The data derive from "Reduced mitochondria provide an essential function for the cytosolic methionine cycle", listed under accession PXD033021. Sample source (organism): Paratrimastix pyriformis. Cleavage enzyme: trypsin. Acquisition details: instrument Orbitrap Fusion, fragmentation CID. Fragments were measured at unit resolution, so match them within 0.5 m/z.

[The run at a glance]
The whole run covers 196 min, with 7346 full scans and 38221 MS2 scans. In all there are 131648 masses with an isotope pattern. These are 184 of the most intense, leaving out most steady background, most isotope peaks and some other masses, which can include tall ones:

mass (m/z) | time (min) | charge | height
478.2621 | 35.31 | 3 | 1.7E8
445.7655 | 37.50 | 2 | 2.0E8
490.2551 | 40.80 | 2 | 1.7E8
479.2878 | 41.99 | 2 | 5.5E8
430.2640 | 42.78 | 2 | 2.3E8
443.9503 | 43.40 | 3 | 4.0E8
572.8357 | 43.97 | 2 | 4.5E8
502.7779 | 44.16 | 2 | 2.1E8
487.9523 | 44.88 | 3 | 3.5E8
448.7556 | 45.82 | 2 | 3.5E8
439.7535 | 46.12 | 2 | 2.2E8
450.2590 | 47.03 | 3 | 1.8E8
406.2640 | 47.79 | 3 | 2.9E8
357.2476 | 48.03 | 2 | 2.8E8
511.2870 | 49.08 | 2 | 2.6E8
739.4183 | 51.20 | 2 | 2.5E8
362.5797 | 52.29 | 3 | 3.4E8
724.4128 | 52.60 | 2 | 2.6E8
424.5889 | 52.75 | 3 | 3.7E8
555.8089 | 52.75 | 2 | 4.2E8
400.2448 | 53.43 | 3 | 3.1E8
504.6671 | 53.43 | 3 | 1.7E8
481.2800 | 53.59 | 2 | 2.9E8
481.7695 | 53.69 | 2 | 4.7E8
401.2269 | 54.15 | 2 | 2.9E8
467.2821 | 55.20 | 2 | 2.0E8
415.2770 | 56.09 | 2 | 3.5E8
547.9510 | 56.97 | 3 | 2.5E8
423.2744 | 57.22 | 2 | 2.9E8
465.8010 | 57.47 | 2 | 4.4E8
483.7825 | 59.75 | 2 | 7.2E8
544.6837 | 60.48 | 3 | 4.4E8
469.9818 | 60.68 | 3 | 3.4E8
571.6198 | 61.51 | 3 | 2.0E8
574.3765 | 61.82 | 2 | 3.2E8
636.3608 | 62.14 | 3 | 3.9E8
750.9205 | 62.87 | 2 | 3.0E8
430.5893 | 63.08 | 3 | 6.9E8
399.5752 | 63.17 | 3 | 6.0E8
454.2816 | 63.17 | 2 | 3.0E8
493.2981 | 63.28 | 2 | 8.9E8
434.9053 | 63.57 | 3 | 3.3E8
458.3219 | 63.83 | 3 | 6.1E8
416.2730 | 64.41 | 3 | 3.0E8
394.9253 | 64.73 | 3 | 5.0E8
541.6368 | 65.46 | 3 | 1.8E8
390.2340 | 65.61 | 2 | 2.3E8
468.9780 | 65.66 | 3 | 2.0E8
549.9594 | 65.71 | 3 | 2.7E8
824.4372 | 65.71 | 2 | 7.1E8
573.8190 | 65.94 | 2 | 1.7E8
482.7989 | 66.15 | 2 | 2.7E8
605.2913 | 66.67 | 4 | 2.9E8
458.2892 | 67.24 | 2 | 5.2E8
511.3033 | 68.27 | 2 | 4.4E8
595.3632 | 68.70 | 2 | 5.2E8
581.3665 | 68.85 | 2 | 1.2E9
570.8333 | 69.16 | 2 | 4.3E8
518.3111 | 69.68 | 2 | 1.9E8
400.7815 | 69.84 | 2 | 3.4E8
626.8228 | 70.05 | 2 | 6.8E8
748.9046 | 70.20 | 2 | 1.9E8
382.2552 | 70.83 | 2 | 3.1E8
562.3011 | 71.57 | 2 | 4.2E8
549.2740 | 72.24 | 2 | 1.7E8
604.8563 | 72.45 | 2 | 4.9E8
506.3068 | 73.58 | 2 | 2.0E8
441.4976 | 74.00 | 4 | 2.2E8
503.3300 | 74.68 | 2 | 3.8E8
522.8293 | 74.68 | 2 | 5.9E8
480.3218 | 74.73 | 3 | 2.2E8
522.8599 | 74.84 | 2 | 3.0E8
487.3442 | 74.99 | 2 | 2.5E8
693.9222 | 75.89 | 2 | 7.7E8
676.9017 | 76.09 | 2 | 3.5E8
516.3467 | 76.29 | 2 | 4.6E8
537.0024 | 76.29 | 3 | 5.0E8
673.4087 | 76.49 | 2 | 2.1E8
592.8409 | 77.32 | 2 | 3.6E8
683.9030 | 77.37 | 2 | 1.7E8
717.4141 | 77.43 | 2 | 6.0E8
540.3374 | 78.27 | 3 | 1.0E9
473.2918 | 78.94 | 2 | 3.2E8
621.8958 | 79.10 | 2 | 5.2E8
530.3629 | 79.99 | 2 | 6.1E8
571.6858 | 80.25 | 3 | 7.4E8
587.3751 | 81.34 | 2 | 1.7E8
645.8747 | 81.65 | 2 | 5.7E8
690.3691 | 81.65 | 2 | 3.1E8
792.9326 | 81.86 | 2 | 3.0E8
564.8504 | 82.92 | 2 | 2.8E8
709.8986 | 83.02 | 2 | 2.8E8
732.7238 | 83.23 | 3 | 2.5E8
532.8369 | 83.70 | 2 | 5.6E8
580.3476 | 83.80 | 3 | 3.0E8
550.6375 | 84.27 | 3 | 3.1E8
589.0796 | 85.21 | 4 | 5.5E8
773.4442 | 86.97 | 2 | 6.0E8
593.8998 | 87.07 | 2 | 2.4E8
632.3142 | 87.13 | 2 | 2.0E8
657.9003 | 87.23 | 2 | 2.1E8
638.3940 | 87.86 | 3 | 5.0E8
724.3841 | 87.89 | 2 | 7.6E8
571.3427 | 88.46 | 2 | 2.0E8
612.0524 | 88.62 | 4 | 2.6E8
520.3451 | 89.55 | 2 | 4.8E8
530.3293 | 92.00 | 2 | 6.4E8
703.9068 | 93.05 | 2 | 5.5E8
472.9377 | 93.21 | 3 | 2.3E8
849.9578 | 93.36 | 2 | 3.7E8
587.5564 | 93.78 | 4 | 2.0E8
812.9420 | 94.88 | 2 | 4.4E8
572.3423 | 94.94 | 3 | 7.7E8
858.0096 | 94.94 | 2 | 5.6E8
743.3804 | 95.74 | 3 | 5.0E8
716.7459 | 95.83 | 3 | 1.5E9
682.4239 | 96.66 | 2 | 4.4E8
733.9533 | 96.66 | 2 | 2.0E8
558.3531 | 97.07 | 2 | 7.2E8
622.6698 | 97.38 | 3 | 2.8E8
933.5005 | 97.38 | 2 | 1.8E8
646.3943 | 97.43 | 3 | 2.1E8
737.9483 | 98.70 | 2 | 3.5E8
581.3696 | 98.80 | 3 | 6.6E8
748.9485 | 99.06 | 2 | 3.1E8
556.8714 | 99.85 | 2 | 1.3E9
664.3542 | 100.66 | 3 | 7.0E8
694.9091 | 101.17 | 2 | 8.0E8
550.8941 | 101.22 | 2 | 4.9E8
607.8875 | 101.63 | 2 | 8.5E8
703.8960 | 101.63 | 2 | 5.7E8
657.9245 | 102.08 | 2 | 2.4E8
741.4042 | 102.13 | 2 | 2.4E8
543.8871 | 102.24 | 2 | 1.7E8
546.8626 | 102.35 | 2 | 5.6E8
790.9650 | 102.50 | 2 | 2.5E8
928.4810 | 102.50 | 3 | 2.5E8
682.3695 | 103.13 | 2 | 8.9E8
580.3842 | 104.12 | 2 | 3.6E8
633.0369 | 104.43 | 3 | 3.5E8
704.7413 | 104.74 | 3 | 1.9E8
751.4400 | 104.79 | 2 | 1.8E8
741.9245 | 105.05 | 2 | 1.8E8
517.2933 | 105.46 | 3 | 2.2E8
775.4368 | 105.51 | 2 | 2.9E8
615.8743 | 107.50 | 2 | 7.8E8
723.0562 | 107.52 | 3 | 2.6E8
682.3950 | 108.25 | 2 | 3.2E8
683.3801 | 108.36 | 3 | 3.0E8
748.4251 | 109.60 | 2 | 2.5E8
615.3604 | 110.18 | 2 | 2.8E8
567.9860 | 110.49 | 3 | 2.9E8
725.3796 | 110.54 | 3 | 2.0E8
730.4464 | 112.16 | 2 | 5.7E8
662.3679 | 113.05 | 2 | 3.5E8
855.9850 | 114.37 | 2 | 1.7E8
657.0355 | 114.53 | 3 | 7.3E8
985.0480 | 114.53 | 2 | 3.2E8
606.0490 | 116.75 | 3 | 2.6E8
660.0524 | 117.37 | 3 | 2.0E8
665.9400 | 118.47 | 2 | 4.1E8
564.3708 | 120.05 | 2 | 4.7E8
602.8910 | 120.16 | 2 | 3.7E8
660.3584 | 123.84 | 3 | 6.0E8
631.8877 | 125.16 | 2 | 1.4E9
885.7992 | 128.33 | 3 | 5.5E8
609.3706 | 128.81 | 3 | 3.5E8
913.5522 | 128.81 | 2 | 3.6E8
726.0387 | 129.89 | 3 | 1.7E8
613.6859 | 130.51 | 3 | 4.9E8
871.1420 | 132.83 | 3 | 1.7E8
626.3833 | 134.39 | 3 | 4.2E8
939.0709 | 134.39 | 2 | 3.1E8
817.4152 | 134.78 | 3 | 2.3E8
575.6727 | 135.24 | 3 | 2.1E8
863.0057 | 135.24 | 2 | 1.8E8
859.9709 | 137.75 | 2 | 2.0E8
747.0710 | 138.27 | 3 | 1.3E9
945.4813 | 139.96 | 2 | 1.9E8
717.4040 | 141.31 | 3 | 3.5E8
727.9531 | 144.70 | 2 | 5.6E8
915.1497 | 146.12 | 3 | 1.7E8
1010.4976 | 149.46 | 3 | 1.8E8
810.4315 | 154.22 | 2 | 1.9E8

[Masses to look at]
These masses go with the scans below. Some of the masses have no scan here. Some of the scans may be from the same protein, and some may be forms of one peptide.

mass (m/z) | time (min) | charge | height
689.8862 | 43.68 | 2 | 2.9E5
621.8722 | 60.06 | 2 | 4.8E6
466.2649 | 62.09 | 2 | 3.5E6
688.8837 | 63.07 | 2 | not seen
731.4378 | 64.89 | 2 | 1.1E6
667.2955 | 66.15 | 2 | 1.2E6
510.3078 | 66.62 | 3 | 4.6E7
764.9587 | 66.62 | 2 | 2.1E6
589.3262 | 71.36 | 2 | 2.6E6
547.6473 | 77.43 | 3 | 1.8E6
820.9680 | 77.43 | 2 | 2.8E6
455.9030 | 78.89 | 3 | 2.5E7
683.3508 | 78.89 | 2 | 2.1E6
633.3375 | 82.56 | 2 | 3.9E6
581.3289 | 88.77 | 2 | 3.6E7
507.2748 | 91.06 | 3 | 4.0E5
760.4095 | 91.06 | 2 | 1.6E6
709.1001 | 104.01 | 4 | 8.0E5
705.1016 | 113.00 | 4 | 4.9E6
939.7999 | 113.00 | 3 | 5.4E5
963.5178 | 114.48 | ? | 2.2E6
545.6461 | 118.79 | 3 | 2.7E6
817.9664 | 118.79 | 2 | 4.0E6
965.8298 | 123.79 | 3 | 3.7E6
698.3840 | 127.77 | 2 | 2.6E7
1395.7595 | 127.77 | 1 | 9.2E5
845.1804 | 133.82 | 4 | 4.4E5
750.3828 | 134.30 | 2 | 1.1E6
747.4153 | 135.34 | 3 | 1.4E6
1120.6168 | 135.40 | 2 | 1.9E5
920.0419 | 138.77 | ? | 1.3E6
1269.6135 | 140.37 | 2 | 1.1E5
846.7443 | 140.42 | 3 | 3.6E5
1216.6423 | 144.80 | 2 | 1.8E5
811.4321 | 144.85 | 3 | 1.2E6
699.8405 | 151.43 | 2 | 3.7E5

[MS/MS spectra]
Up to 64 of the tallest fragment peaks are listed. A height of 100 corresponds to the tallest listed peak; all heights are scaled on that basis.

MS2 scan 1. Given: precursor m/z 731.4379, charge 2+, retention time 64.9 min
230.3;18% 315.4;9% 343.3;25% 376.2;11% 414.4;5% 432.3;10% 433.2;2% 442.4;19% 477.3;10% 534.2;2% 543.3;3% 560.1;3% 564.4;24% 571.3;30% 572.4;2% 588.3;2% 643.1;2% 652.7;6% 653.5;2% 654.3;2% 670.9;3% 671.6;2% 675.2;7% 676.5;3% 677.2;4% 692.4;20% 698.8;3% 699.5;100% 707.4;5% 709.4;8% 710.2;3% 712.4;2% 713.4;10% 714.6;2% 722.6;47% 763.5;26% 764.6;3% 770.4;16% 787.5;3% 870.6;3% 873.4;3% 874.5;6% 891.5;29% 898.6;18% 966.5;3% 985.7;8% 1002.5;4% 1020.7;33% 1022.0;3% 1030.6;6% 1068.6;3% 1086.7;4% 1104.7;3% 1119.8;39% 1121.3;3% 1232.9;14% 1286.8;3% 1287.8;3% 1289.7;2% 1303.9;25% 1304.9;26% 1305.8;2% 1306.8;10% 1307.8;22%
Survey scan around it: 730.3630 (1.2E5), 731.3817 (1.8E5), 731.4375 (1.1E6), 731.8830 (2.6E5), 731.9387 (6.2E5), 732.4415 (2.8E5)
Peptide matches:
1. [+229.1629]-LVEQAQSTK[+229.1629]	0.99
Protein: Ion-transporting P-type ATPase (PAPYR_2775, A0ABQ8UP26)
Peaks accounted for: 315.4 (a1); 343.3 (b1); 376.2 (y1); 414.4 (a2); 442.4 (b2); 477.3 (y2); 543.3 (a3); 564.4 (y3); 571.3 (b3); 572.4 (b3 M+1); 692.4 (y4); 699.5 (b4); 722.6 (precursor-H2O++); 763.5 (y5); 764.6 (y5 M+1); 770.4 (b5); 870.6 (a6); 873.4 (y6-H2O); 874.5 (y6-NH3); 891.5 (y6); 898.6 (b6); 985.7 (b7); 1002.5 (y7-H2O); 1020.7 (y7); 1068.6 (b8-H2O); 1086.7 (b8); 1119.8 (y8)

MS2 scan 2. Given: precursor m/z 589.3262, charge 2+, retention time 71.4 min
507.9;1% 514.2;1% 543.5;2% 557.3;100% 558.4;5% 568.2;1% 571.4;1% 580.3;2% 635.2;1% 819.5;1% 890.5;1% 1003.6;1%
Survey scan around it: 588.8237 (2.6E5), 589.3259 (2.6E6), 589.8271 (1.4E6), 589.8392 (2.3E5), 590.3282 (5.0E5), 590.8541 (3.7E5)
Peptide matches:
1. [+229.1629]-EM[+15.9949]ELAALR	0.90
Protein: threonine--tRNA ligase (PAPYR_30, A0ABQ8UUP6)
Peaks accounted for: 543.5 (y5); 580.3 (precursor-H2O++); 890.5 (b6); 1003.6 (b7)

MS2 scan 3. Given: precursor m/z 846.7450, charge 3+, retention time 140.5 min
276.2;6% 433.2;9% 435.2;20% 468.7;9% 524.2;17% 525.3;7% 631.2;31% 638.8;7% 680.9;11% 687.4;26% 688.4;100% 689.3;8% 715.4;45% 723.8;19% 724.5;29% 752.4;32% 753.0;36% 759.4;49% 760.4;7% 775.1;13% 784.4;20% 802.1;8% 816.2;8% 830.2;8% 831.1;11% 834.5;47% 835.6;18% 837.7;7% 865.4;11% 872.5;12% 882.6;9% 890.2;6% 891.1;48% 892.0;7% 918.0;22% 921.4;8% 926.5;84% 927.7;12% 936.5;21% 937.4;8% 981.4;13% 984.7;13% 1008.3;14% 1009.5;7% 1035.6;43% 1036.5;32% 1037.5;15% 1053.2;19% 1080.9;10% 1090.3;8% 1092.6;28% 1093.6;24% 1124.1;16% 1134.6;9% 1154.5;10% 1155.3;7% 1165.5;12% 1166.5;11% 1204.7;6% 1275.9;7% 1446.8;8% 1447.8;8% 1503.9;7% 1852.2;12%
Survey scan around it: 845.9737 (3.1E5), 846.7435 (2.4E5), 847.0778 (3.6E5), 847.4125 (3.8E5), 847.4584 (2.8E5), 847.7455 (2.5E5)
Peptide matches:
1. [+229.1629]-YNMNLAVGPALEDSFYYEGR	0.99
Protein: threonine--tRNA ligase (PAPYR_30, A0ABQ8UUP6)
Peaks accounted for: 468.7 (b6++); 524.2 (y4); 525.3 (y4 M+1); 631.2 (b10++); 687.4 (y5); 723.8 (y12++); 752.4 (b4 or y13++); 802.1 (y14++); 834.5 (y6); 835.6 (y6 M+1); 837.7 (y15++); 865.4 (b5); 921.4 (y7); 926.5 (b15++); 936.5 (b6); 937.4 (b6 M+1); 1008.3 (b16++); 1035.6 (b7); 1092.6 (b8); 1093.6 (b8 M+1); 1154.5 (b18++); 1165.5 (y9); 1166.5 (y9 M+1); 1446.8 (y12); 1447.8 (y12 M+1)

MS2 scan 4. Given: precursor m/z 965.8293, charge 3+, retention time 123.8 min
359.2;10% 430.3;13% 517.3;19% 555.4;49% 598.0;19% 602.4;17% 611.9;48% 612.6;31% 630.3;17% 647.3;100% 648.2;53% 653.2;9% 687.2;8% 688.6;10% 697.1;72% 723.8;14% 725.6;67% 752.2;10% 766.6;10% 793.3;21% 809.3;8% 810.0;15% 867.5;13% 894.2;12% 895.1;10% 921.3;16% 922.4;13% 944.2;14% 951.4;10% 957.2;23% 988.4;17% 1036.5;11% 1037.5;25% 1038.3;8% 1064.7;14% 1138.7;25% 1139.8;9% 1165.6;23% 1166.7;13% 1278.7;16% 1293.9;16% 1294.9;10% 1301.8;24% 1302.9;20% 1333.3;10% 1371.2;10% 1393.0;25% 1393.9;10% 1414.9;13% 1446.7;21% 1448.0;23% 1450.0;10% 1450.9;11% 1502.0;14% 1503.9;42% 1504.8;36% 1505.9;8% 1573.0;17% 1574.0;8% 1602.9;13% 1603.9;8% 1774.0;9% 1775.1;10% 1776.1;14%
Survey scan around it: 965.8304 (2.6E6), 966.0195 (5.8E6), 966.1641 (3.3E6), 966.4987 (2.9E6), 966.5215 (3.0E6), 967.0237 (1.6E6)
Relative to scan 3, the neutral mass is about 357.25 Da heavier. Recurring here: scan 3's y5, y7, y9, y12 and y12++. Shifted by that mass, divided by the ion's charge: that scan's b6 to 1293.9 (b7 here), b6++ to 647.3 (b7++ here), b7 to 1393.0 (b8 here), b8 to 1450.0 (b9 here).
Peptide matches:
1. [+229.1629]-K[+229.1629]YNMNLAVGPALEDSFYYEGR	0.99
Protein: threonine--tRNA ligase (PAPYR_30, A0ABQ8UUP6)
Peaks accounted for: 555.4 (b5++); 611.9 (b6++); 647.3 (b7++); 687.2 (y5); 697.1 (b8++); 723.8 (y12++); 725.6 (b9++); 894.2 (y16++); 921.3 (y7); 951.4 (y17++); 988.4 (b14++); 1036.5 (y8); 1064.7 (y19-H2O++); 1165.6 (y9); 1166.7 (y9 M+1); 1278.7 (y10); 1293.9 (b7); 1294.9 (b7 M+1); 1393.0 (b8); 1393.9 (b8 M+1); 1446.7 (y12); 1450.0 (b9); 1450.9 (b9 M+1); 1503.9 (y13); 1504.8 (y13 M+1); 1602.9 (y14); 1603.9 (y14 M+1)

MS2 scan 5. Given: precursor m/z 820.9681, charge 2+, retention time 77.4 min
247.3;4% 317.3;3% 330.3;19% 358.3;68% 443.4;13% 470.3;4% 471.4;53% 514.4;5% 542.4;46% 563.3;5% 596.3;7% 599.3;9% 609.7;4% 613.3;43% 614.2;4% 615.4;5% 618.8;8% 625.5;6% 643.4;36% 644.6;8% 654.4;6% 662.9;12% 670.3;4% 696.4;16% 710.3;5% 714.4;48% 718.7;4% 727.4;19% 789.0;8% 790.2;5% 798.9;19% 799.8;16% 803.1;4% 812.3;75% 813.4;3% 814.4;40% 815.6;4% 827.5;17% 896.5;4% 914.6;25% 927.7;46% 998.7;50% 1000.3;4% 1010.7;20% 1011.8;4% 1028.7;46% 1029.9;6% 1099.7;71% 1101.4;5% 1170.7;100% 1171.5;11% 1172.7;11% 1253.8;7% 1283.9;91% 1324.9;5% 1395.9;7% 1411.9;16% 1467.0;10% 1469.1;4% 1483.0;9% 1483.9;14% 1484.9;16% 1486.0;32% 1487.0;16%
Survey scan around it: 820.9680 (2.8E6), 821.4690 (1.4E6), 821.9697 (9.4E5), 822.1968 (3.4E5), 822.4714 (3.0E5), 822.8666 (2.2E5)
Peptide matches:
1. [+229.1629]-QIATALSNPQAAAR	0.99
Protein: threonine--tRNA ligase (PAPYR_30, A0ABQ8UUP6)
Peaks accounted for: 317.3 (y3); 330.3 (a1); 358.3 (b1); 443.4 (a2); 471.4 (b2); 514.4 (a3); 542.4 (b3); 596.3 (y6-NH3); 613.3 (y6); 614.2 (y6 M+1); 615.4 (a4); 625.5 (b4-H2O); 643.4 (b4); 696.4 (b5-H2O); 714.4 (b5); 727.4 (y7); 812.3 (precursor-H2O++); 814.4 (y8); 815.6 (y8 M+1); 827.5 (b6); 896.5 (b7-H2O); 914.6 (b7); 927.7 (y9); 998.7 (y10); 1010.7 (b8-H2O); 1011.8 (b8-H2O M+1); 1028.7 (b8); 1099.7 (y11); 1170.7 (y12); 1253.8 (b10); 1283.9 (y13); 1324.9 (b11); 1395.9 (b12); 1467.0 (b13)

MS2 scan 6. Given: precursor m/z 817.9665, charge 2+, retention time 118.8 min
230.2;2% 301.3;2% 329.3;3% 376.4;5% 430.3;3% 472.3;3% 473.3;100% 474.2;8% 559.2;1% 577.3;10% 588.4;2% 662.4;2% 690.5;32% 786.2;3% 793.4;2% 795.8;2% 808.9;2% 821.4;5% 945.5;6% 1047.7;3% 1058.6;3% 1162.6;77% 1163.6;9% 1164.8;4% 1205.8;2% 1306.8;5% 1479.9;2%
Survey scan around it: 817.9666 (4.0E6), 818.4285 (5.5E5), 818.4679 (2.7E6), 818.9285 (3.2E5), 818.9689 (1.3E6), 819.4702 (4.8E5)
Peptide matches:
1. [+229.1629]-VTFLMPEDPK[+229.1629]	0.99
Protein: threonine--tRNA ligase (PAPYR_30, A0ABQ8UUP6)
Peaks accounted for: 301.3 (a1); 329.3 (b1); 376.4 (y1); 430.3 (b2); 473.3 (y2); 474.2 (y2 M+1); 577.3 (b3); 588.4 (y3); 690.5 (b4); 793.4 (a5); 808.9 (precursor-H2O++); 821.4 (b5); 945.5 (y6); 1047.7 (b7); 1058.6 (y7); 1162.6 (b8); 1163.6 (b8 M+1); 1306.8 (y9)

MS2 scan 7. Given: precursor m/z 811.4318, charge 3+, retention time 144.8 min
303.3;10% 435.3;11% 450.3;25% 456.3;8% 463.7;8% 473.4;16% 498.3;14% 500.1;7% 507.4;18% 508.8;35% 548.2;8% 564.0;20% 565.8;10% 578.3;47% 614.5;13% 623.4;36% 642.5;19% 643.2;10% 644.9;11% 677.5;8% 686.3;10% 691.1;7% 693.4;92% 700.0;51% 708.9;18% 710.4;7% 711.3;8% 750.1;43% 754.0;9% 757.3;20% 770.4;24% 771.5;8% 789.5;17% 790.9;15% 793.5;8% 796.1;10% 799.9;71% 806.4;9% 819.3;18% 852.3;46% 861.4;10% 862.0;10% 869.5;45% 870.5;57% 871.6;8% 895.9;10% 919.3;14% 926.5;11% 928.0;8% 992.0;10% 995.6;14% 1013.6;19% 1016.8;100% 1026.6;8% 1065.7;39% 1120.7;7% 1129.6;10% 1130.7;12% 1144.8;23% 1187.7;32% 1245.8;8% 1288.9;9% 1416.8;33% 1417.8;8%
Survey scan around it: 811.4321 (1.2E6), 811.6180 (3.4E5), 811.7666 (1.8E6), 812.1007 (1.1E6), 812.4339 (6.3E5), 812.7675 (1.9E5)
Peptide matches:
1. [+229.1629]-IIADQVGSMTGNPLLDQFQR	0.99
Protein: Cullin N-terminal domain-containing protein (PAPYR_2820, A0ABQ8UTB6)
Peaks accounted for: 303.3 (y2); 450.3 (y3); 456.3 (b2); 508.8 (y8++); 565.8 (y9++); 578.3 (y4); 614.5 (b10-H2O++ or a4); 623.4 (b10++); 642.5 (b4); 643.2 (b11-H2O++); 644.9 (y11++); 693.4 (y5); 700.0 (b12-H2O++); 708.9 (b12++); 710.4 (y12++); 754.0 (y13++); 757.3 (b13++); 770.4 (b5); 771.5 (b5 M+1); 789.5 (y6-NH3); 806.4 (y6); 869.5 (b6); 870.5 (b15++); 895.9 (y16++); 919.3 (b16-H2O++ or y7); 926.5 (b7); 928.0 (b16++); 992.0 (b17++); 995.6 (b8-H2O); 1013.6 (b8); 1016.8 (y8); 1065.7 (b18++); 1120.7 (b19-H2O++); 1129.6 (b19++); 1130.7 (y9); 1144.8 (b9); 1187.7 (y10); 1245.8 (b10); 1288.9 (y11); 1416.8 (b12); 1417.8 (b12 M+1)

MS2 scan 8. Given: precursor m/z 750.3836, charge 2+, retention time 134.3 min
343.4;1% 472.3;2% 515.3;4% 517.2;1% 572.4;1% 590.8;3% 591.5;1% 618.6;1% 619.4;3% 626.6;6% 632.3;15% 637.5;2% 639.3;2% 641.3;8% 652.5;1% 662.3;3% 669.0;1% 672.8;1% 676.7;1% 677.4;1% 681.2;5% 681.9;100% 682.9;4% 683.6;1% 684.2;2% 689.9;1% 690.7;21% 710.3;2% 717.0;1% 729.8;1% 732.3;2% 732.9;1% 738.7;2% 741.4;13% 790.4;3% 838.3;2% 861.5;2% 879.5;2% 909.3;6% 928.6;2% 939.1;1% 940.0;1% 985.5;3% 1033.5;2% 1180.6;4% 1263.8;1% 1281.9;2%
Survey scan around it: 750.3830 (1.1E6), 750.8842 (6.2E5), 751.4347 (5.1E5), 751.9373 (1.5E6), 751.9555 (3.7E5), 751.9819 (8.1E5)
Peptide matches:
1. [+229.1629]-DAVFQAGDFTVT	0.90
Protein: Ion-transporting P-type ATPase (PAPYR_2775, A0ABQ8UP26)
Peaks accounted for: 515.3 (b3); 662.3 (b4); 741.4 (precursor-H2O++); 790.4 (b5); 861.5 (b6); 985.5 (y9); 1033.5 (b8); 1180.6 (b9); 1281.9 (b10)

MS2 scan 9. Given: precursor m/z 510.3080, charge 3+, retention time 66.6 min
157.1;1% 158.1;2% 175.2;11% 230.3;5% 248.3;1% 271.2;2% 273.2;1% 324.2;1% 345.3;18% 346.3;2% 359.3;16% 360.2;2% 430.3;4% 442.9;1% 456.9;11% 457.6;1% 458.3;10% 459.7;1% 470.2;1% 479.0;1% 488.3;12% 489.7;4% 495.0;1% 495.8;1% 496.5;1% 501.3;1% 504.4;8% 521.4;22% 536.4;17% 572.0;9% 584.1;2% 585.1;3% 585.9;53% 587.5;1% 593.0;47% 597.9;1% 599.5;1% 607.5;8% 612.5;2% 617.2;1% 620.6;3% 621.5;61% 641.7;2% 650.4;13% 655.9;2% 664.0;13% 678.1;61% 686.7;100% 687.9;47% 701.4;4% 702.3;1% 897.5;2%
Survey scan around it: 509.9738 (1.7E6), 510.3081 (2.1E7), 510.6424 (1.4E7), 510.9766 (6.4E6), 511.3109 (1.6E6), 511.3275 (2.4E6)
Peptide matches:
1. [+229.1629]-DIPK[+229.1629]EEALR	0.95
Protein: threonine--tRNA ligase (PAPYR_30, A0ABQ8UUP6)
Peaks accounted for: 158.1 (y1-NH3); 175.2 (y1); 345.3 (b1); 359.3 (y3); 360.2 (y3 M+1); 430.3 (a2); 456.9 (b4++); 458.3 (b2); 488.3 (y4); 504.4 (precursor-H2O+++); 521.4 (b5++); 536.4 (y7++); 584.1 (y8-H2O++); 585.9 (b6++); 593.0 (y8++); 612.5 (b7-H2O++); 621.5 (b7++); 678.1 (b8++)

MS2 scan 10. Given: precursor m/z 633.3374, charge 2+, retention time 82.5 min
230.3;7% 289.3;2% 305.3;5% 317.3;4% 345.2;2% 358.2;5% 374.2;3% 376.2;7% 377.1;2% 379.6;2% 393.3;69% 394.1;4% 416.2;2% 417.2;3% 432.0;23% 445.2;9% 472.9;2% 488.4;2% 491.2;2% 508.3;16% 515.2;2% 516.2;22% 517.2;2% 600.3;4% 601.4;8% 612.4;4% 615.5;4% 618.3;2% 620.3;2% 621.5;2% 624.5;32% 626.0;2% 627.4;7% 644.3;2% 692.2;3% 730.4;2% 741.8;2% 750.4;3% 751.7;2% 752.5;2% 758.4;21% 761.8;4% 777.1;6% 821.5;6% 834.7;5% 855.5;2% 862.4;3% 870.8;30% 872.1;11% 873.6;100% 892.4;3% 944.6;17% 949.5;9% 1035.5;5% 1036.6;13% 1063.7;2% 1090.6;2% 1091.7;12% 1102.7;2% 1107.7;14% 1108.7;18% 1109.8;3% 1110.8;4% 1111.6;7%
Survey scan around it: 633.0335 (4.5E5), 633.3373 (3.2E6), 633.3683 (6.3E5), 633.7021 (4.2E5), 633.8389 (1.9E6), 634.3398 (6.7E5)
Peptide matches:
1. [+229.1629]-SGAALEDAFR	0.99
Protein: Ion-transporting P-type ATPase (PAPYR_2775, A0ABQ8UP26)
Peaks accounted for: 305.3 (y2-NH3); 317.3 (b1); 374.2 (b2); 393.3 (y3); 394.1 (y3 M+1); 417.2 (a3); 445.2 (b3); 488.4 (a4); 491.2 (y4-NH3); 508.3 (y4); 516.2 (b4); 517.2 (b4 M+1); 601.4 (a5); 620.3 (y5-NH3); 624.5 (precursor-H2O++); 750.4 (y6); 758.4 (b6); 821.5 (y7); 855.5 (b7-H2O); 873.6 (b7); 892.4 (y8); 944.6 (b8); 949.5 (y9); 1091.7 (b9)

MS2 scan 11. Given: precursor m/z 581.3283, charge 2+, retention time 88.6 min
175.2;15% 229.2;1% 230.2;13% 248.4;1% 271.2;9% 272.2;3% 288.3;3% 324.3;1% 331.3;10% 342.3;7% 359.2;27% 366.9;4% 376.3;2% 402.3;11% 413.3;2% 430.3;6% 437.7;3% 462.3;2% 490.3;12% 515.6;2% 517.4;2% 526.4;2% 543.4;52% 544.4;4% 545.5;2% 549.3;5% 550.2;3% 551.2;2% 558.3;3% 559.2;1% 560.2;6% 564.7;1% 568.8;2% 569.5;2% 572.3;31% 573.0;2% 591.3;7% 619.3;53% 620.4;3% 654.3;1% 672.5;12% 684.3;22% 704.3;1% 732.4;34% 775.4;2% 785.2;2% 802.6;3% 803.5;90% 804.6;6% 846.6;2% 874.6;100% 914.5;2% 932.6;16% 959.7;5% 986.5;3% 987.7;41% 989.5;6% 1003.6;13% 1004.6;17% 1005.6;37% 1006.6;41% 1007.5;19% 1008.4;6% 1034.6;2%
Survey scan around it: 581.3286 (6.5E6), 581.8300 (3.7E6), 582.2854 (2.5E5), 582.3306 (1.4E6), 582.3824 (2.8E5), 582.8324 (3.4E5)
Relative to scan 2, the neutral mass is about 16.00 Da lighter. The peaks in common include that scan's y5. Moved by the same mass: that scan's b6 to 874.6, b7 to 987.7.
Peptide matches:
1. [+229.1629]-EMELAALR	0.99
Protein: threonine--tRNA ligase (PAPYR_30, A0ABQ8UUP6)
Peaks accounted for: 175.2 (y1); 271.2 (y2-NH3); 288.3 (y2); 331.3 (a1); 359.2 (b1 or y3); 402.3 (y7++); 430.3 (y4); 462.3 (a2); 490.3 (b2); 543.4 (y5); 544.4 (y5 M+1); 572.3 (precursor-H2O++); 591.3 (a3); 619.3 (b3); 620.4 (b3 M+1); 672.5 (y6); 732.4 (b4); 775.4 (a5); 803.5 (y7); 804.6 (y7 M+1); 874.6 (b6); 987.7 (b7)

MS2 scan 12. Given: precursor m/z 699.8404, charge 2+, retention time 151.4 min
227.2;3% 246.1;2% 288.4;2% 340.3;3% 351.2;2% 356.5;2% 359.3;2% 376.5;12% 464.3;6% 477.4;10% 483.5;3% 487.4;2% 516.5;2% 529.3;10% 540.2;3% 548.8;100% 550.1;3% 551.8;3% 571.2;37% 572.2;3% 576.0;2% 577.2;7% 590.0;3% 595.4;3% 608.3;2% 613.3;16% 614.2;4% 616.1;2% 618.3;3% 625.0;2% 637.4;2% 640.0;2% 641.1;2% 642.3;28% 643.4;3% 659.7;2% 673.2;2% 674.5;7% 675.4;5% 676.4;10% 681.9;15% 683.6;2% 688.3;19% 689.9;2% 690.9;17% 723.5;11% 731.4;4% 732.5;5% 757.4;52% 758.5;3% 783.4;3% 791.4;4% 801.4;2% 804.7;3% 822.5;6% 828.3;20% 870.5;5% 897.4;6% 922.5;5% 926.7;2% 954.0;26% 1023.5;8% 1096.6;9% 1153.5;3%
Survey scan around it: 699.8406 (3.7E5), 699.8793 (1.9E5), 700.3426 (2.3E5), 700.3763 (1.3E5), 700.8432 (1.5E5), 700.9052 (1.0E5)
Peptide matches:
1. [+42.0106]-MEPEIWPDIAR	0.99
Protein: Cullin N-terminal domain-containing protein (PAPYR_2820, A0ABQ8UTB6)
Peaks accounted for: 246.1 (y2); 359.3 (y3); 529.3 (b4); 548.8 (y9++); 571.2 (y5); 572.2 (y5 M+1); 613.3 (y10++); 642.3 (b5); 643.4 (b5 M+1); 690.9 (precursor-H2O++); 757.4 (y6); 758.5 (y6 M+1); 828.3 (b6); 870.5 (y7); 897.4 (a7); 1096.6 (y9); 1153.5 (b9)

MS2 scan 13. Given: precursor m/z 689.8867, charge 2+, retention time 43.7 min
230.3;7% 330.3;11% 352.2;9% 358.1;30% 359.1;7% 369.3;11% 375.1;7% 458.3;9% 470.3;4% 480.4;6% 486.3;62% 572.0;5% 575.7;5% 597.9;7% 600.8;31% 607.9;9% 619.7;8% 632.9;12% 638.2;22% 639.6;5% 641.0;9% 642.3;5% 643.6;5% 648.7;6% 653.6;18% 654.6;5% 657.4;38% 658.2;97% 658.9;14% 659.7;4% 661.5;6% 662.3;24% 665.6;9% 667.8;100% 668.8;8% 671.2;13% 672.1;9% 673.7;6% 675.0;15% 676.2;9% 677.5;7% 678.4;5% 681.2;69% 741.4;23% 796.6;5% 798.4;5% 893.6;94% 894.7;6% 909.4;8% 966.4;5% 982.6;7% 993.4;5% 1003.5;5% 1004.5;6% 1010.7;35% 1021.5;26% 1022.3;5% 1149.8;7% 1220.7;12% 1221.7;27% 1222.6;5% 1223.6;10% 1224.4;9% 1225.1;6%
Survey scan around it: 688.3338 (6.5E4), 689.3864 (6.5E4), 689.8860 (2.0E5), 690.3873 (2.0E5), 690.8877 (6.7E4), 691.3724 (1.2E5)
Peptide matches:
1. [+229.1629]-QQPGTPATPPR	0.99
Protein: UDENN FLCN/SMCR8-type domain-containing protein (PAPYR_2929, A0ABQ8UQH8)
Peaks accounted for: 330.3 (a1); 352.2 (y3-NH3); 358.1 (b1); 359.1 (b1 M+1); 369.3 (y3); 458.3 (a2); 470.3 (y4); 486.3 (b2); 638.2 (y6); 681.2 (precursor-H2O++); 741.4 (b5); 796.6 (y8); 893.6 (y9); 894.7 (y9 M+1); 909.4 (b7); 982.6 (a8); 993.4 (b8-NH3); 1003.5 (y10-H2O); 1004.5 (y10-NH3); 1010.7 (b8); 1021.5 (y10); 1022.3 (y10 M+1)

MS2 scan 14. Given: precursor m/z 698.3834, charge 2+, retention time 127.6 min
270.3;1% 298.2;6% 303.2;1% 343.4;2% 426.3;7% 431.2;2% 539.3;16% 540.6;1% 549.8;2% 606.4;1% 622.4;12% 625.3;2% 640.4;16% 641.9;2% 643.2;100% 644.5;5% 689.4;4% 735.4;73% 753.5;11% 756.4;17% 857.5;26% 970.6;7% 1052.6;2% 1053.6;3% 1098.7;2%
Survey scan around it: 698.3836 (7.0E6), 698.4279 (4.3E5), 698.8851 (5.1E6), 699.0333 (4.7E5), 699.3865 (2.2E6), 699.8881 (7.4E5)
Peptide matches:
1. [+42.0106]-AALQITLPDGAQR	0.99
Protein: threonine--tRNA ligase (PAPYR_30, A0ABQ8UUP6)
Peaks accounted for: 270.3 (a3); 298.2 (b3); 303.2 (y2); 426.3 (b4); 431.2 (y4); 539.3 (b5); 549.8 (y10++); 622.4 (b6-H2O); 625.3 (y6-H2O); 640.4 (b6); 643.2 (y6); 689.4 (precursor-H2O++); 735.4 (b7-H2O); 753.5 (b7); 756.4 (y7); 857.5 (y8); 970.6 (y9); 1098.7 (y10)

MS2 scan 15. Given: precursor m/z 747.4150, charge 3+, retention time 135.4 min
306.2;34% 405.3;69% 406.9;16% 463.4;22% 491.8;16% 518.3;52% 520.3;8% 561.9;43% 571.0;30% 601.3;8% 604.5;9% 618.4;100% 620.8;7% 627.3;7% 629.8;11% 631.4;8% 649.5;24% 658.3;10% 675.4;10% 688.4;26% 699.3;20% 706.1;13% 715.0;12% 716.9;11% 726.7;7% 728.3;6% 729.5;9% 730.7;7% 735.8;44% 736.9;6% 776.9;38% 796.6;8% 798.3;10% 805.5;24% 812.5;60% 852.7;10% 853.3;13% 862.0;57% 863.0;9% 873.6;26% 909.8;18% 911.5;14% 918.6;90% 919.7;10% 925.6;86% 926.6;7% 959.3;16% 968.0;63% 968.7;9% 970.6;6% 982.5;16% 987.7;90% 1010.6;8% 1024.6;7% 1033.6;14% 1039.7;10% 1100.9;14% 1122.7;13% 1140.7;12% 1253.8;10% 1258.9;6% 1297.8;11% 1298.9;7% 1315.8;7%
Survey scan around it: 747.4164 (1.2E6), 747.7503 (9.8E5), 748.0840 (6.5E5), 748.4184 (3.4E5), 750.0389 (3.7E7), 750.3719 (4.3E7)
Peptide matches:
1. [+229.1629]-GPEDALIGGTINQGGLIVMR	0.99
Protein: Ion-transporting P-type ATPase (PAPYR_2775, A0ABQ8UP26)
Peaks accounted for: 306.2 (y2); 405.3 (y3); 406.9 (b6++); 518.3 (y4); 520.3 (b9++); 561.9 (b10-H2O++); 571.0 (b10++); 601.3 (y11++); 618.4 (b11-H2O++); 620.8 (y12-H2O++); 627.3 (b11++); 629.8 (y12++); 631.4 (y5); 649.5 (y13-H2O++); 658.3 (y13++); 675.4 (b12-H2O++); 688.4 (y6); 699.3 (b5); 706.1 (y14-H2O++); 715.0 (y14++); 776.9 (b14++); 796.6 (b15-H2O++); 805.5 (b15++); 812.5 (b6); 862.0 (b16++); 873.6 (y8); 918.6 (b17++); 925.6 (b7); 926.6 (b7 M+1); 959.3 (b18-H2O++); 968.0 (b18++); 970.6 (y9-NH3); 982.5 (b8); 987.7 (y9); 1024.6 (b19-H2O++); 1033.6 (b19++); 1039.7 (b9); 1140.7 (b10); 1253.8 (b11); 1258.9 (y12); 1315.8 (y13)

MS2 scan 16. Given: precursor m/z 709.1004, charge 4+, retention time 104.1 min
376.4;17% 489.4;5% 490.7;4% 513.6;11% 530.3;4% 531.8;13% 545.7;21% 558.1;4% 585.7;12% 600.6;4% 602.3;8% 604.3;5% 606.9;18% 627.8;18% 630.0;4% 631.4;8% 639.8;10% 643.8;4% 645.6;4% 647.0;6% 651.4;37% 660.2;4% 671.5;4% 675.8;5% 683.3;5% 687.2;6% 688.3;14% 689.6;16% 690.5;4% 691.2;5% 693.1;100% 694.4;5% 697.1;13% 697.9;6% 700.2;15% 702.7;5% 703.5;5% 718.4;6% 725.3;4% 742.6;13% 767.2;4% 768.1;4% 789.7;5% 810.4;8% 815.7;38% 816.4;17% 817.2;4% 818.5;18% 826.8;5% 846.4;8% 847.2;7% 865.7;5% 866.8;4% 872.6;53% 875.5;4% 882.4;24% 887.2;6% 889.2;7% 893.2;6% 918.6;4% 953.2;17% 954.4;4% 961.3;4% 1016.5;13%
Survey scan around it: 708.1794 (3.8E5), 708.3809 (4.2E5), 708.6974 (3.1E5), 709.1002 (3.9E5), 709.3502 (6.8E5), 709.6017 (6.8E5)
Peptide matches:
1. [+229.1629]-FM[+15.9949]QDDAHIFVRPDQVEQEIDR	0.99
Protein: threonine--tRNA ligase (PAPYR_30, A0ABQ8UUP6)
Peaks accounted for: 545.7 (b7++); 606.9 (b13+++); 627.8 (y15+++); 651.4 (y16+++); 660.2 (y5); 689.6 (y17+++); 693.1 (y11++); 742.6 (y12++); 767.2 (b4); 815.7 (y13++); 872.6 (y14++); 882.4 (b5); 953.2 (b6); 954.4 (b6 M+1); 1016.5 (y8)

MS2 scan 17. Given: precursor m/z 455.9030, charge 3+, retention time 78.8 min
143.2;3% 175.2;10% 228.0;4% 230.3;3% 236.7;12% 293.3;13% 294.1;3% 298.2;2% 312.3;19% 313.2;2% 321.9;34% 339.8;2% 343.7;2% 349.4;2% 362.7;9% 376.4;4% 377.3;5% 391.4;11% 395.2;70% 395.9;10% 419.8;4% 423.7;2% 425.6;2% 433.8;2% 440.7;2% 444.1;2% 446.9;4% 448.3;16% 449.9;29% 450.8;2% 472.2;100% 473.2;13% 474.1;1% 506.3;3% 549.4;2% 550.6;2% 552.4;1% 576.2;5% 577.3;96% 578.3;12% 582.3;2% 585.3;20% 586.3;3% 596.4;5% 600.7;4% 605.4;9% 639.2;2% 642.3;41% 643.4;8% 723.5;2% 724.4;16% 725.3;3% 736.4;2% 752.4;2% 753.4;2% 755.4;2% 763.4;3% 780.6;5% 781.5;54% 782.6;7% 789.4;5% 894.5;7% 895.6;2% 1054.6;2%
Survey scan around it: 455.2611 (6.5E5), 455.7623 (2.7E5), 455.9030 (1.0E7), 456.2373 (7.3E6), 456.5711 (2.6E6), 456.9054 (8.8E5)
Peptide matches:
1. [+229.1629]-FAEFGIC[+57.0215]HR	0.99
Protein: threonine--tRNA ligase (PAPYR_30, A0ABQ8UUP6)
Peaks accounted for: 175.2 (y1); 236.7 (y3++); 293.3 (y4++); 312.3 (y2); 321.9 (y5++); 362.7 (b4++); 377.3 (b1); 391.4 (b5++); 395.2 (y6++); 448.3 (b2); 449.9 (precursor-H2O+++); 472.2 (y3); 473.2 (y3 M+1); 549.4 (a3); 577.3 (b3); 578.3 (b3 M+1); 585.3 (y4); 586.3 (y4 M+1); 596.4 (b8++); 642.3 (y5); 643.4 (y5 M+1); 724.4 (b4); 725.3 (b4 M+1); 763.4 (b5-H2O); 781.5 (b5); 782.6 (b5 M+1); 789.4 (y6); 894.5 (b6); 895.6 (b6 M+1); 1054.6 (b7)

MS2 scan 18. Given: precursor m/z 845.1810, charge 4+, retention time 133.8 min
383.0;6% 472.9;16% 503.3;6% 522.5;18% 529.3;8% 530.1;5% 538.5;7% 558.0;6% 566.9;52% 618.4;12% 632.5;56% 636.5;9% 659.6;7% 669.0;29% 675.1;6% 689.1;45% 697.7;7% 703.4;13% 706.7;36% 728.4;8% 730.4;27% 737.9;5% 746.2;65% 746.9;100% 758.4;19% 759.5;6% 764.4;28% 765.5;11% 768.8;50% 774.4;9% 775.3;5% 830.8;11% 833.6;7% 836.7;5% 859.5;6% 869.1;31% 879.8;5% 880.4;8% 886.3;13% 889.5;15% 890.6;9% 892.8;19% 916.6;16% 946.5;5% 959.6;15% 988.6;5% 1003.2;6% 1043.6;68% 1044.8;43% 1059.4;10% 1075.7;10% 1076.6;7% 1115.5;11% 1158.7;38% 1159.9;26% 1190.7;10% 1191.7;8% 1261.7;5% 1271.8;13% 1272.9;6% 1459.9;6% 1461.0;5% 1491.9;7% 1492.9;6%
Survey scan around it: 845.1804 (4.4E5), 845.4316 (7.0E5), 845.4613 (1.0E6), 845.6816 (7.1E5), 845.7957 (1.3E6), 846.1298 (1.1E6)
Peptide matches:
1. [+229.1629]-YTLELSTRPDHYLGQLADWDAAESQLR	0.65
Protein: threonine--tRNA ligase (PAPYR_30, A0ABQ8UUP6), if the peptide is right
Peaks accounted for: 503.3 (y4); 538.5 (y9++); 632.5 (y5); 669.0 (b15+++); 703.4 (y6); 706.7 (b16+++); 730.4 (b17+++); 768.8 (b18+++); 774.4 (y7); 775.3 (y7 M+1); 830.8 (b19+++); 869.1 (b20+++); 889.5 (y8); 890.6 (y8 M+1); 892.8 (b21+++); 916.6 (b22+++); 959.6 (b23+++); 1059.4 (b16++); 1075.7 (y9); 1076.6 (y9 M+1); 1190.7 (y10); 1191.7 (y10 M+1); 1261.7 (y11)

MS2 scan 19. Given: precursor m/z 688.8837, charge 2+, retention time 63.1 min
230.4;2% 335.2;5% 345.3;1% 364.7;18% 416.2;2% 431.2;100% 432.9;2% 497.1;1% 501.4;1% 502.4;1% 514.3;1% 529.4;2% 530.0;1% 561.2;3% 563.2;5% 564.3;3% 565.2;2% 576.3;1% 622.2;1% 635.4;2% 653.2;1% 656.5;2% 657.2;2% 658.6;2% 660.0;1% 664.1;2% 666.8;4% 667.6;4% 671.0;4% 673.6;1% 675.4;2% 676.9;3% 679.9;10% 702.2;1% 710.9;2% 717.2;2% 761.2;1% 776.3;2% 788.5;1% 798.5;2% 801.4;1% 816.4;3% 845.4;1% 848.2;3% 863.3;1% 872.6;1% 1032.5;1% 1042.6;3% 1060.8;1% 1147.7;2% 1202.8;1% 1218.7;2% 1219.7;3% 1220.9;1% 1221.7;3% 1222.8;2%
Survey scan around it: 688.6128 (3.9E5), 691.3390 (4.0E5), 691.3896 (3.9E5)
Peptide matches:
1. [+229.1629]-SSTAVTSPLER	0.90
Protein: Ion-transporting P-type ATPase (PAPYR_2775, A0ABQ8UP26)
Peaks accounted for: 679.9 (precursor-H2O++); 1042.6 (y10-H2O)

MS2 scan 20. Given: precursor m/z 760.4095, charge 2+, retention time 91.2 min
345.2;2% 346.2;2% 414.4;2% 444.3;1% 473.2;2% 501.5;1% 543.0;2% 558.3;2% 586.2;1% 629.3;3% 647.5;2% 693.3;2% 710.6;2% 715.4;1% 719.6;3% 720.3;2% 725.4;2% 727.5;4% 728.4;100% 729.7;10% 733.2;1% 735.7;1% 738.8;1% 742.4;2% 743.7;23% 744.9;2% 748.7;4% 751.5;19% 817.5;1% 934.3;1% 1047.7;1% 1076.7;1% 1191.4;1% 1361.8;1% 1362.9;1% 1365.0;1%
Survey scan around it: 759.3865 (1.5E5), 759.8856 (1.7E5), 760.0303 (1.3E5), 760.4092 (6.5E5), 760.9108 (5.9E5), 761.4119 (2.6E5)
Peptide matches:
1. [+229.1629]-NELSGALNGLM[+15.9949]R	0.90
Protein: threonine--tRNA ligase (PAPYR_30, A0ABQ8UUP6)
Peaks accounted for: 473.2 (b2); 719.6 (y6); 751.5 (precursor-H2O++)

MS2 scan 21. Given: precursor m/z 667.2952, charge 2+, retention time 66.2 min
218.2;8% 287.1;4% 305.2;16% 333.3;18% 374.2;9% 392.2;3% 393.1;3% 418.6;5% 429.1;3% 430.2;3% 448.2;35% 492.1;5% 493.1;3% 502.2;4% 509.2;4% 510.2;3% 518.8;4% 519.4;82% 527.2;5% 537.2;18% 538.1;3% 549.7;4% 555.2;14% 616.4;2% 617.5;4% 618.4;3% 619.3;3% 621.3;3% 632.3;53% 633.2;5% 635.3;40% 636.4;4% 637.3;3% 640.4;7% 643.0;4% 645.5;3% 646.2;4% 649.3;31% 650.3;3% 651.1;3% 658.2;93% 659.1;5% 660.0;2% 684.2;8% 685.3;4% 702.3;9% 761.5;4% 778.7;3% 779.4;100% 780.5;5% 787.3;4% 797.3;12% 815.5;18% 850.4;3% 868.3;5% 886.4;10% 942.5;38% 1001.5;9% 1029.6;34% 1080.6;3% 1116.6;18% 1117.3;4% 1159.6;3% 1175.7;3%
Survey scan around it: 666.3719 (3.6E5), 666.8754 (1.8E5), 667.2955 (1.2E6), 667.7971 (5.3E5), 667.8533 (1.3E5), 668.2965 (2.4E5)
Peptide matches:
1. C[+57.0215]GSSYFLADSAR	0.99
Protein: threonine--tRNA ligase (PAPYR_30, A0ABQ8UUP6)
Peaks accounted for: 218.2 (b2); 287.1 (b3-H2O); 305.2 (b3); 333.3 (y3); 374.2 (b4-H2O); 392.2 (b4); 448.2 (y4); 519.4 (y5); 527.2 (a5); 537.2 (b5-H2O); 538.1 (b5-H2O M+1); 555.2 (b5); 632.3 (y6); 633.2 (y6 M+1); 658.2 (precursor-H2O++); 702.3 (b6); 761.5 (y7-H2O); 779.4 (y7); 780.5 (y7 M+1); 797.3 (b7-H2O); 815.5 (b7); 886.4 (b8); 942.5 (y8); 1001.5 (b9); 1029.6 (y9); 1116.6 (y10); 1159.6 (b11)

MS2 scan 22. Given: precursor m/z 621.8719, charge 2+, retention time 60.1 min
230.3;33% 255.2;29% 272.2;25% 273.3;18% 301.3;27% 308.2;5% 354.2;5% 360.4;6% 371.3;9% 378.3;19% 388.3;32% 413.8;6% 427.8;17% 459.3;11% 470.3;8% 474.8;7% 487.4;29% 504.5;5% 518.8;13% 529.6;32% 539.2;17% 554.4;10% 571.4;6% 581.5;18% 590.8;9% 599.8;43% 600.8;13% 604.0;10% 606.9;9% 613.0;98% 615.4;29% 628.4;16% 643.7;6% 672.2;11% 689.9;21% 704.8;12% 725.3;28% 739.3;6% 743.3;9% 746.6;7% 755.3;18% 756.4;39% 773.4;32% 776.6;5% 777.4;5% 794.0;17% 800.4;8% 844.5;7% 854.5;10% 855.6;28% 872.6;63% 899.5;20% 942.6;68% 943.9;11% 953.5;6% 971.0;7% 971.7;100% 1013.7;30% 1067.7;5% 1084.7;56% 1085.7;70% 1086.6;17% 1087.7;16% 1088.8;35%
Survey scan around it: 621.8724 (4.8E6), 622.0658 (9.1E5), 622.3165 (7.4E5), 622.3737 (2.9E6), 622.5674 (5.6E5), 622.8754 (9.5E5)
Peptide matches:
1. [+229.1629]-ASVQGTVVPR	0.99
Protein: Ion-transporting P-type ATPase (PAPYR_2775, A0ABQ8UP26)
Peaks accounted for: 255.2 (y2-NH3); 272.2 (y2); 301.3 (b1); 354.2 (y3-NH3); 360.4 (a2); 371.3 (y3); 388.3 (b2); 459.3 (a3); 470.3 (y4); 487.4 (b3); 554.4 (y5-NH3); 571.4 (y5); 613.0 (precursor-H2O++); 615.4 (b4); 628.4 (y6); 756.4 (y7); 773.4 (b6); 844.5 (a7); 854.5 (b7-H2O); 855.6 (y8); 872.6 (b7); 942.6 (y9); 953.5 (b8-H2O); 971.7 (b8)

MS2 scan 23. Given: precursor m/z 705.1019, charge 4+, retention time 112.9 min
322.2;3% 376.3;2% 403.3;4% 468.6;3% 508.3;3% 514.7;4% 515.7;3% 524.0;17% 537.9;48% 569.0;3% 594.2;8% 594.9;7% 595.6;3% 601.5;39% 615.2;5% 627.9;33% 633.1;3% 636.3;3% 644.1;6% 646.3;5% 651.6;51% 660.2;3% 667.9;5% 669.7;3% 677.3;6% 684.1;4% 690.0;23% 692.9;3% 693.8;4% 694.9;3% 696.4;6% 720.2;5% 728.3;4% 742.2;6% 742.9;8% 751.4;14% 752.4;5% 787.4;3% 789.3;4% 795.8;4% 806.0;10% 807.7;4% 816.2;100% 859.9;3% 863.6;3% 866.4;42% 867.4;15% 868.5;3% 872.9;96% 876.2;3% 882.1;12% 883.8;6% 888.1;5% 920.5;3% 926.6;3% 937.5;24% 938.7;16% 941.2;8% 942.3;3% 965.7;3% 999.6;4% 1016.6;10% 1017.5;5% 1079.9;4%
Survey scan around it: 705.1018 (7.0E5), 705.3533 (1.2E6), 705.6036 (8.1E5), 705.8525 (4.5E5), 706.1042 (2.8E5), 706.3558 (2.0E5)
Relative to scan 16, the neutral mass is about 15.99 Da lighter. Recurring here: scan 16's y8, y11++, y13++, y14++, y15+++, y16+++ and y17+++. Shifted by that mass, divided by the ion's charge: that scan's b4 to 751.4, b5 to 866.4, b6 to 937.5, b7++ to 537.9, b13+++ to 601.5.
Peptide matches:
1. [+229.1629]-FMQDDAHIFVRPDQVEQEIDR	0.99
Protein: threonine--tRNA ligase (PAPYR_30, A0ABQ8UUP6)
Peaks accounted for: 403.3 (y3); 508.3 (b2); 537.9 (b7++); 601.5 (b13+++); 627.9 (y15+++); 636.3 (b3); 651.6 (y16+++); 690.0 (y17+++); 692.9 (y11++); 751.4 (b4); 752.4 (b4 M+1); 789.3 (y6); 806.0 (b18+++); 816.2 (y13++); 866.4 (b5); 867.4 (b5 M+1); 872.9 (y14++); 882.1 (b20+++); 937.5 (b6); 941.2 (y15++); 965.7 (b14++); 1016.6 (y8); 1017.5 (y8 M+1)

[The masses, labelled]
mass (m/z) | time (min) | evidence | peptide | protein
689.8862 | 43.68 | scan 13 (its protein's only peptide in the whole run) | [+229.1629]-QQPGTPATPPR | UDENN FLCN/SMCR8-type domain-containing protein (A0ABQ8UQH8) (rests on one peptide)
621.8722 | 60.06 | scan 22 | [+229.1629]-ASVQGTVVPR | Ion-transporting P-type ATPase (A0ABQ8UP26)
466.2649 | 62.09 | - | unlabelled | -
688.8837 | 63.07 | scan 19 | [+229.1629]-SSTAVTSPLER | Ion-transporting P-type ATPase (A0ABQ8UP26)
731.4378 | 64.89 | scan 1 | [+229.1629]-LVEQAQSTK[+229.1629] | Ion-transporting P-type ATPase (A0ABQ8UP26)
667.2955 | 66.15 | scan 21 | C[+57.0215]GSSYFLADSAR | threonine--tRNA ligase (A0ABQ8UUP6)
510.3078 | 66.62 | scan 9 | [+229.1629]-DIPK[+229.1629]EEALR | threonine--tRNA ligase (A0ABQ8UUP6)
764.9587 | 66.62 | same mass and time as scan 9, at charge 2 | [+229.1629]-DIPK[+229.1629]EEALR | threonine--tRNA ligase (A0ABQ8UUP6)
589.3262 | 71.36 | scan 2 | [+229.1629]-EM[+15.9949]ELAALR | threonine--tRNA ligase (A0ABQ8UUP6)
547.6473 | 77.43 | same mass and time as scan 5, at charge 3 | [+229.1629]-QIATALSNPQAAAR | threonine--tRNA ligase (A0ABQ8UUP6)
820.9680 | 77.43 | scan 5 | [+229.1629]-QIATALSNPQAAAR | threonine--tRNA ligase (A0ABQ8UUP6)
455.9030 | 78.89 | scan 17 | [+229.1629]-FAEFGIC[+57.0215]HR | threonine--tRNA ligase (A0ABQ8UUP6)
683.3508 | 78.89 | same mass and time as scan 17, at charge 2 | [+229.1629]-FAEFGIC[+57.0215]HR | threonine--tRNA ligase (A0ABQ8UUP6)
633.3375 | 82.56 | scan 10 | [+229.1629]-SGAALEDAFR | Ion-transporting P-type ATPase (A0ABQ8UP26)
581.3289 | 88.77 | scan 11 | [+229.1629]-EMELAALR | threonine--tRNA ligase (A0ABQ8UUP6)
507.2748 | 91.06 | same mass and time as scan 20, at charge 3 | [+229.1629]-NELSGALNGLM[+15.9949]R | threonine--tRNA ligase (A0ABQ8UUP6)
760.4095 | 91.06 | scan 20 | [+229.1629]-NELSGALNGLM[+15.9949]R | threonine--tRNA ligase (A0ABQ8UUP6)
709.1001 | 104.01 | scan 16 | [+229.1629]-FM[+15.9949]QDDAHIFVRPDQVEQEIDR | threonine--tRNA ligase (A0ABQ8UUP6)
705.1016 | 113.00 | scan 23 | [+229.1629]-FMQDDAHIFVRPDQVEQEIDR | threonine--tRNA ligase (A0ABQ8UUP6)
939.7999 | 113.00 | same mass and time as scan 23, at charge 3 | [+229.1629]-FMQDDAHIFVRPDQVEQEIDR | threonine--tRNA ligase (A0ABQ8UUP6)
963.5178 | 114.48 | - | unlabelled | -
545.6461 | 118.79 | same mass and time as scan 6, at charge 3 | [+229.1629]-VTFLMPEDPK[+229.1629] | threonine--tRNA ligase (A0ABQ8UUP6)
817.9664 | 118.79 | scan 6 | [+229.1629]-VTFLMPEDPK[+229.1629] | threonine--tRNA ligase (A0ABQ8UUP6)
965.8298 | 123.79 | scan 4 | [+229.1629]-K[+229.1629]YNMNLAVGPALEDSFYYEGR | threonine--tRNA ligase (A0ABQ8UUP6)
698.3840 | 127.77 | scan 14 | [+42.0106]-AALQITLPDGAQR | threonine--tRNA ligase (A0ABQ8UUP6)
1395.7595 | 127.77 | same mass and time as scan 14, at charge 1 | [+42.0106]-AALQITLPDGAQR | threonine--tRNA ligase (A0ABQ8UUP6)
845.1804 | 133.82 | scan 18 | [+229.1629]-YTLELSTRPDHYLGQLADWDAAESQLR (uncertain) | threonine--tRNA ligase (A0ABQ8UUP6), if the peptide is right
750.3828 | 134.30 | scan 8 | [+229.1629]-DAVFQAGDFTVT | Ion-transporting P-type ATPase (A0ABQ8UP26)
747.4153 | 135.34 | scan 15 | [+229.1629]-GPEDALIGGTINQGGLIVMR | Ion-transporting P-type ATPase (A0ABQ8UP26)
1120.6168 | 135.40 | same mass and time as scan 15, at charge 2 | [+229.1629]-GPEDALIGGTINQGGLIVMR | Ion-transporting P-type ATPase (A0ABQ8UP26)
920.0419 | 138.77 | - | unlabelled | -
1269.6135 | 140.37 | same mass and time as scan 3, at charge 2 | [+229.1629]-YNMNLAVGPALEDSFYYEGR | threonine--tRNA ligase (A0ABQ8UUP6)
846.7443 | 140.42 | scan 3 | [+229.1629]-YNMNLAVGPALEDSFYYEGR | threonine--tRNA ligase (A0ABQ8UUP6)
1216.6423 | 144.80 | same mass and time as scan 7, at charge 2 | [+229.1629]-IIADQVGSMTGNPLLDQFQR | Cullin N-terminal domain-containing protein (A0ABQ8UTB6)
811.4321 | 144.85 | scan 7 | [+229.1629]-IIADQVGSMTGNPLLDQFQR | Cullin N-terminal domain-containing protein (A0ABQ8UTB6)
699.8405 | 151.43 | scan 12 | [+42.0106]-MEPEIWPDIAR | Cullin N-terminal domain-containing protein (A0ABQ8UTB6)

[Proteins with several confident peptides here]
- Scans 1, 8, 10, 15, 19 and 22: 6 peptides of Ion-transporting P-type ATPase (PAPYR_2775, A0ABQ8UP26). These scans cover residues 105-116, 130-140, 489-498, 911-930, 946-954 and 1048-1057 of its 1404 residues.
- Scans 2, 3, 4, 5, 6, 9, 11, 14, 16, 17, 20, 21 and 23: 11 peptides of threonine--tRNA ligase (PAPYR_30, A0ABQ8UUP6). These scans cover residues 2-14, 24-37, 64-73, 93-113, 146-154, 207-218, 241-248, 361-381 and 385-405 of its 717 residues. Scan 18 may belong here too.
- Scans 7 and 12: 2 peptides of Cullin N-terminal domain-containing protein (PAPYR_2820, A0ABQ8UTB6). These scans cover residues 1-11 and 72-91 of its 202 residues.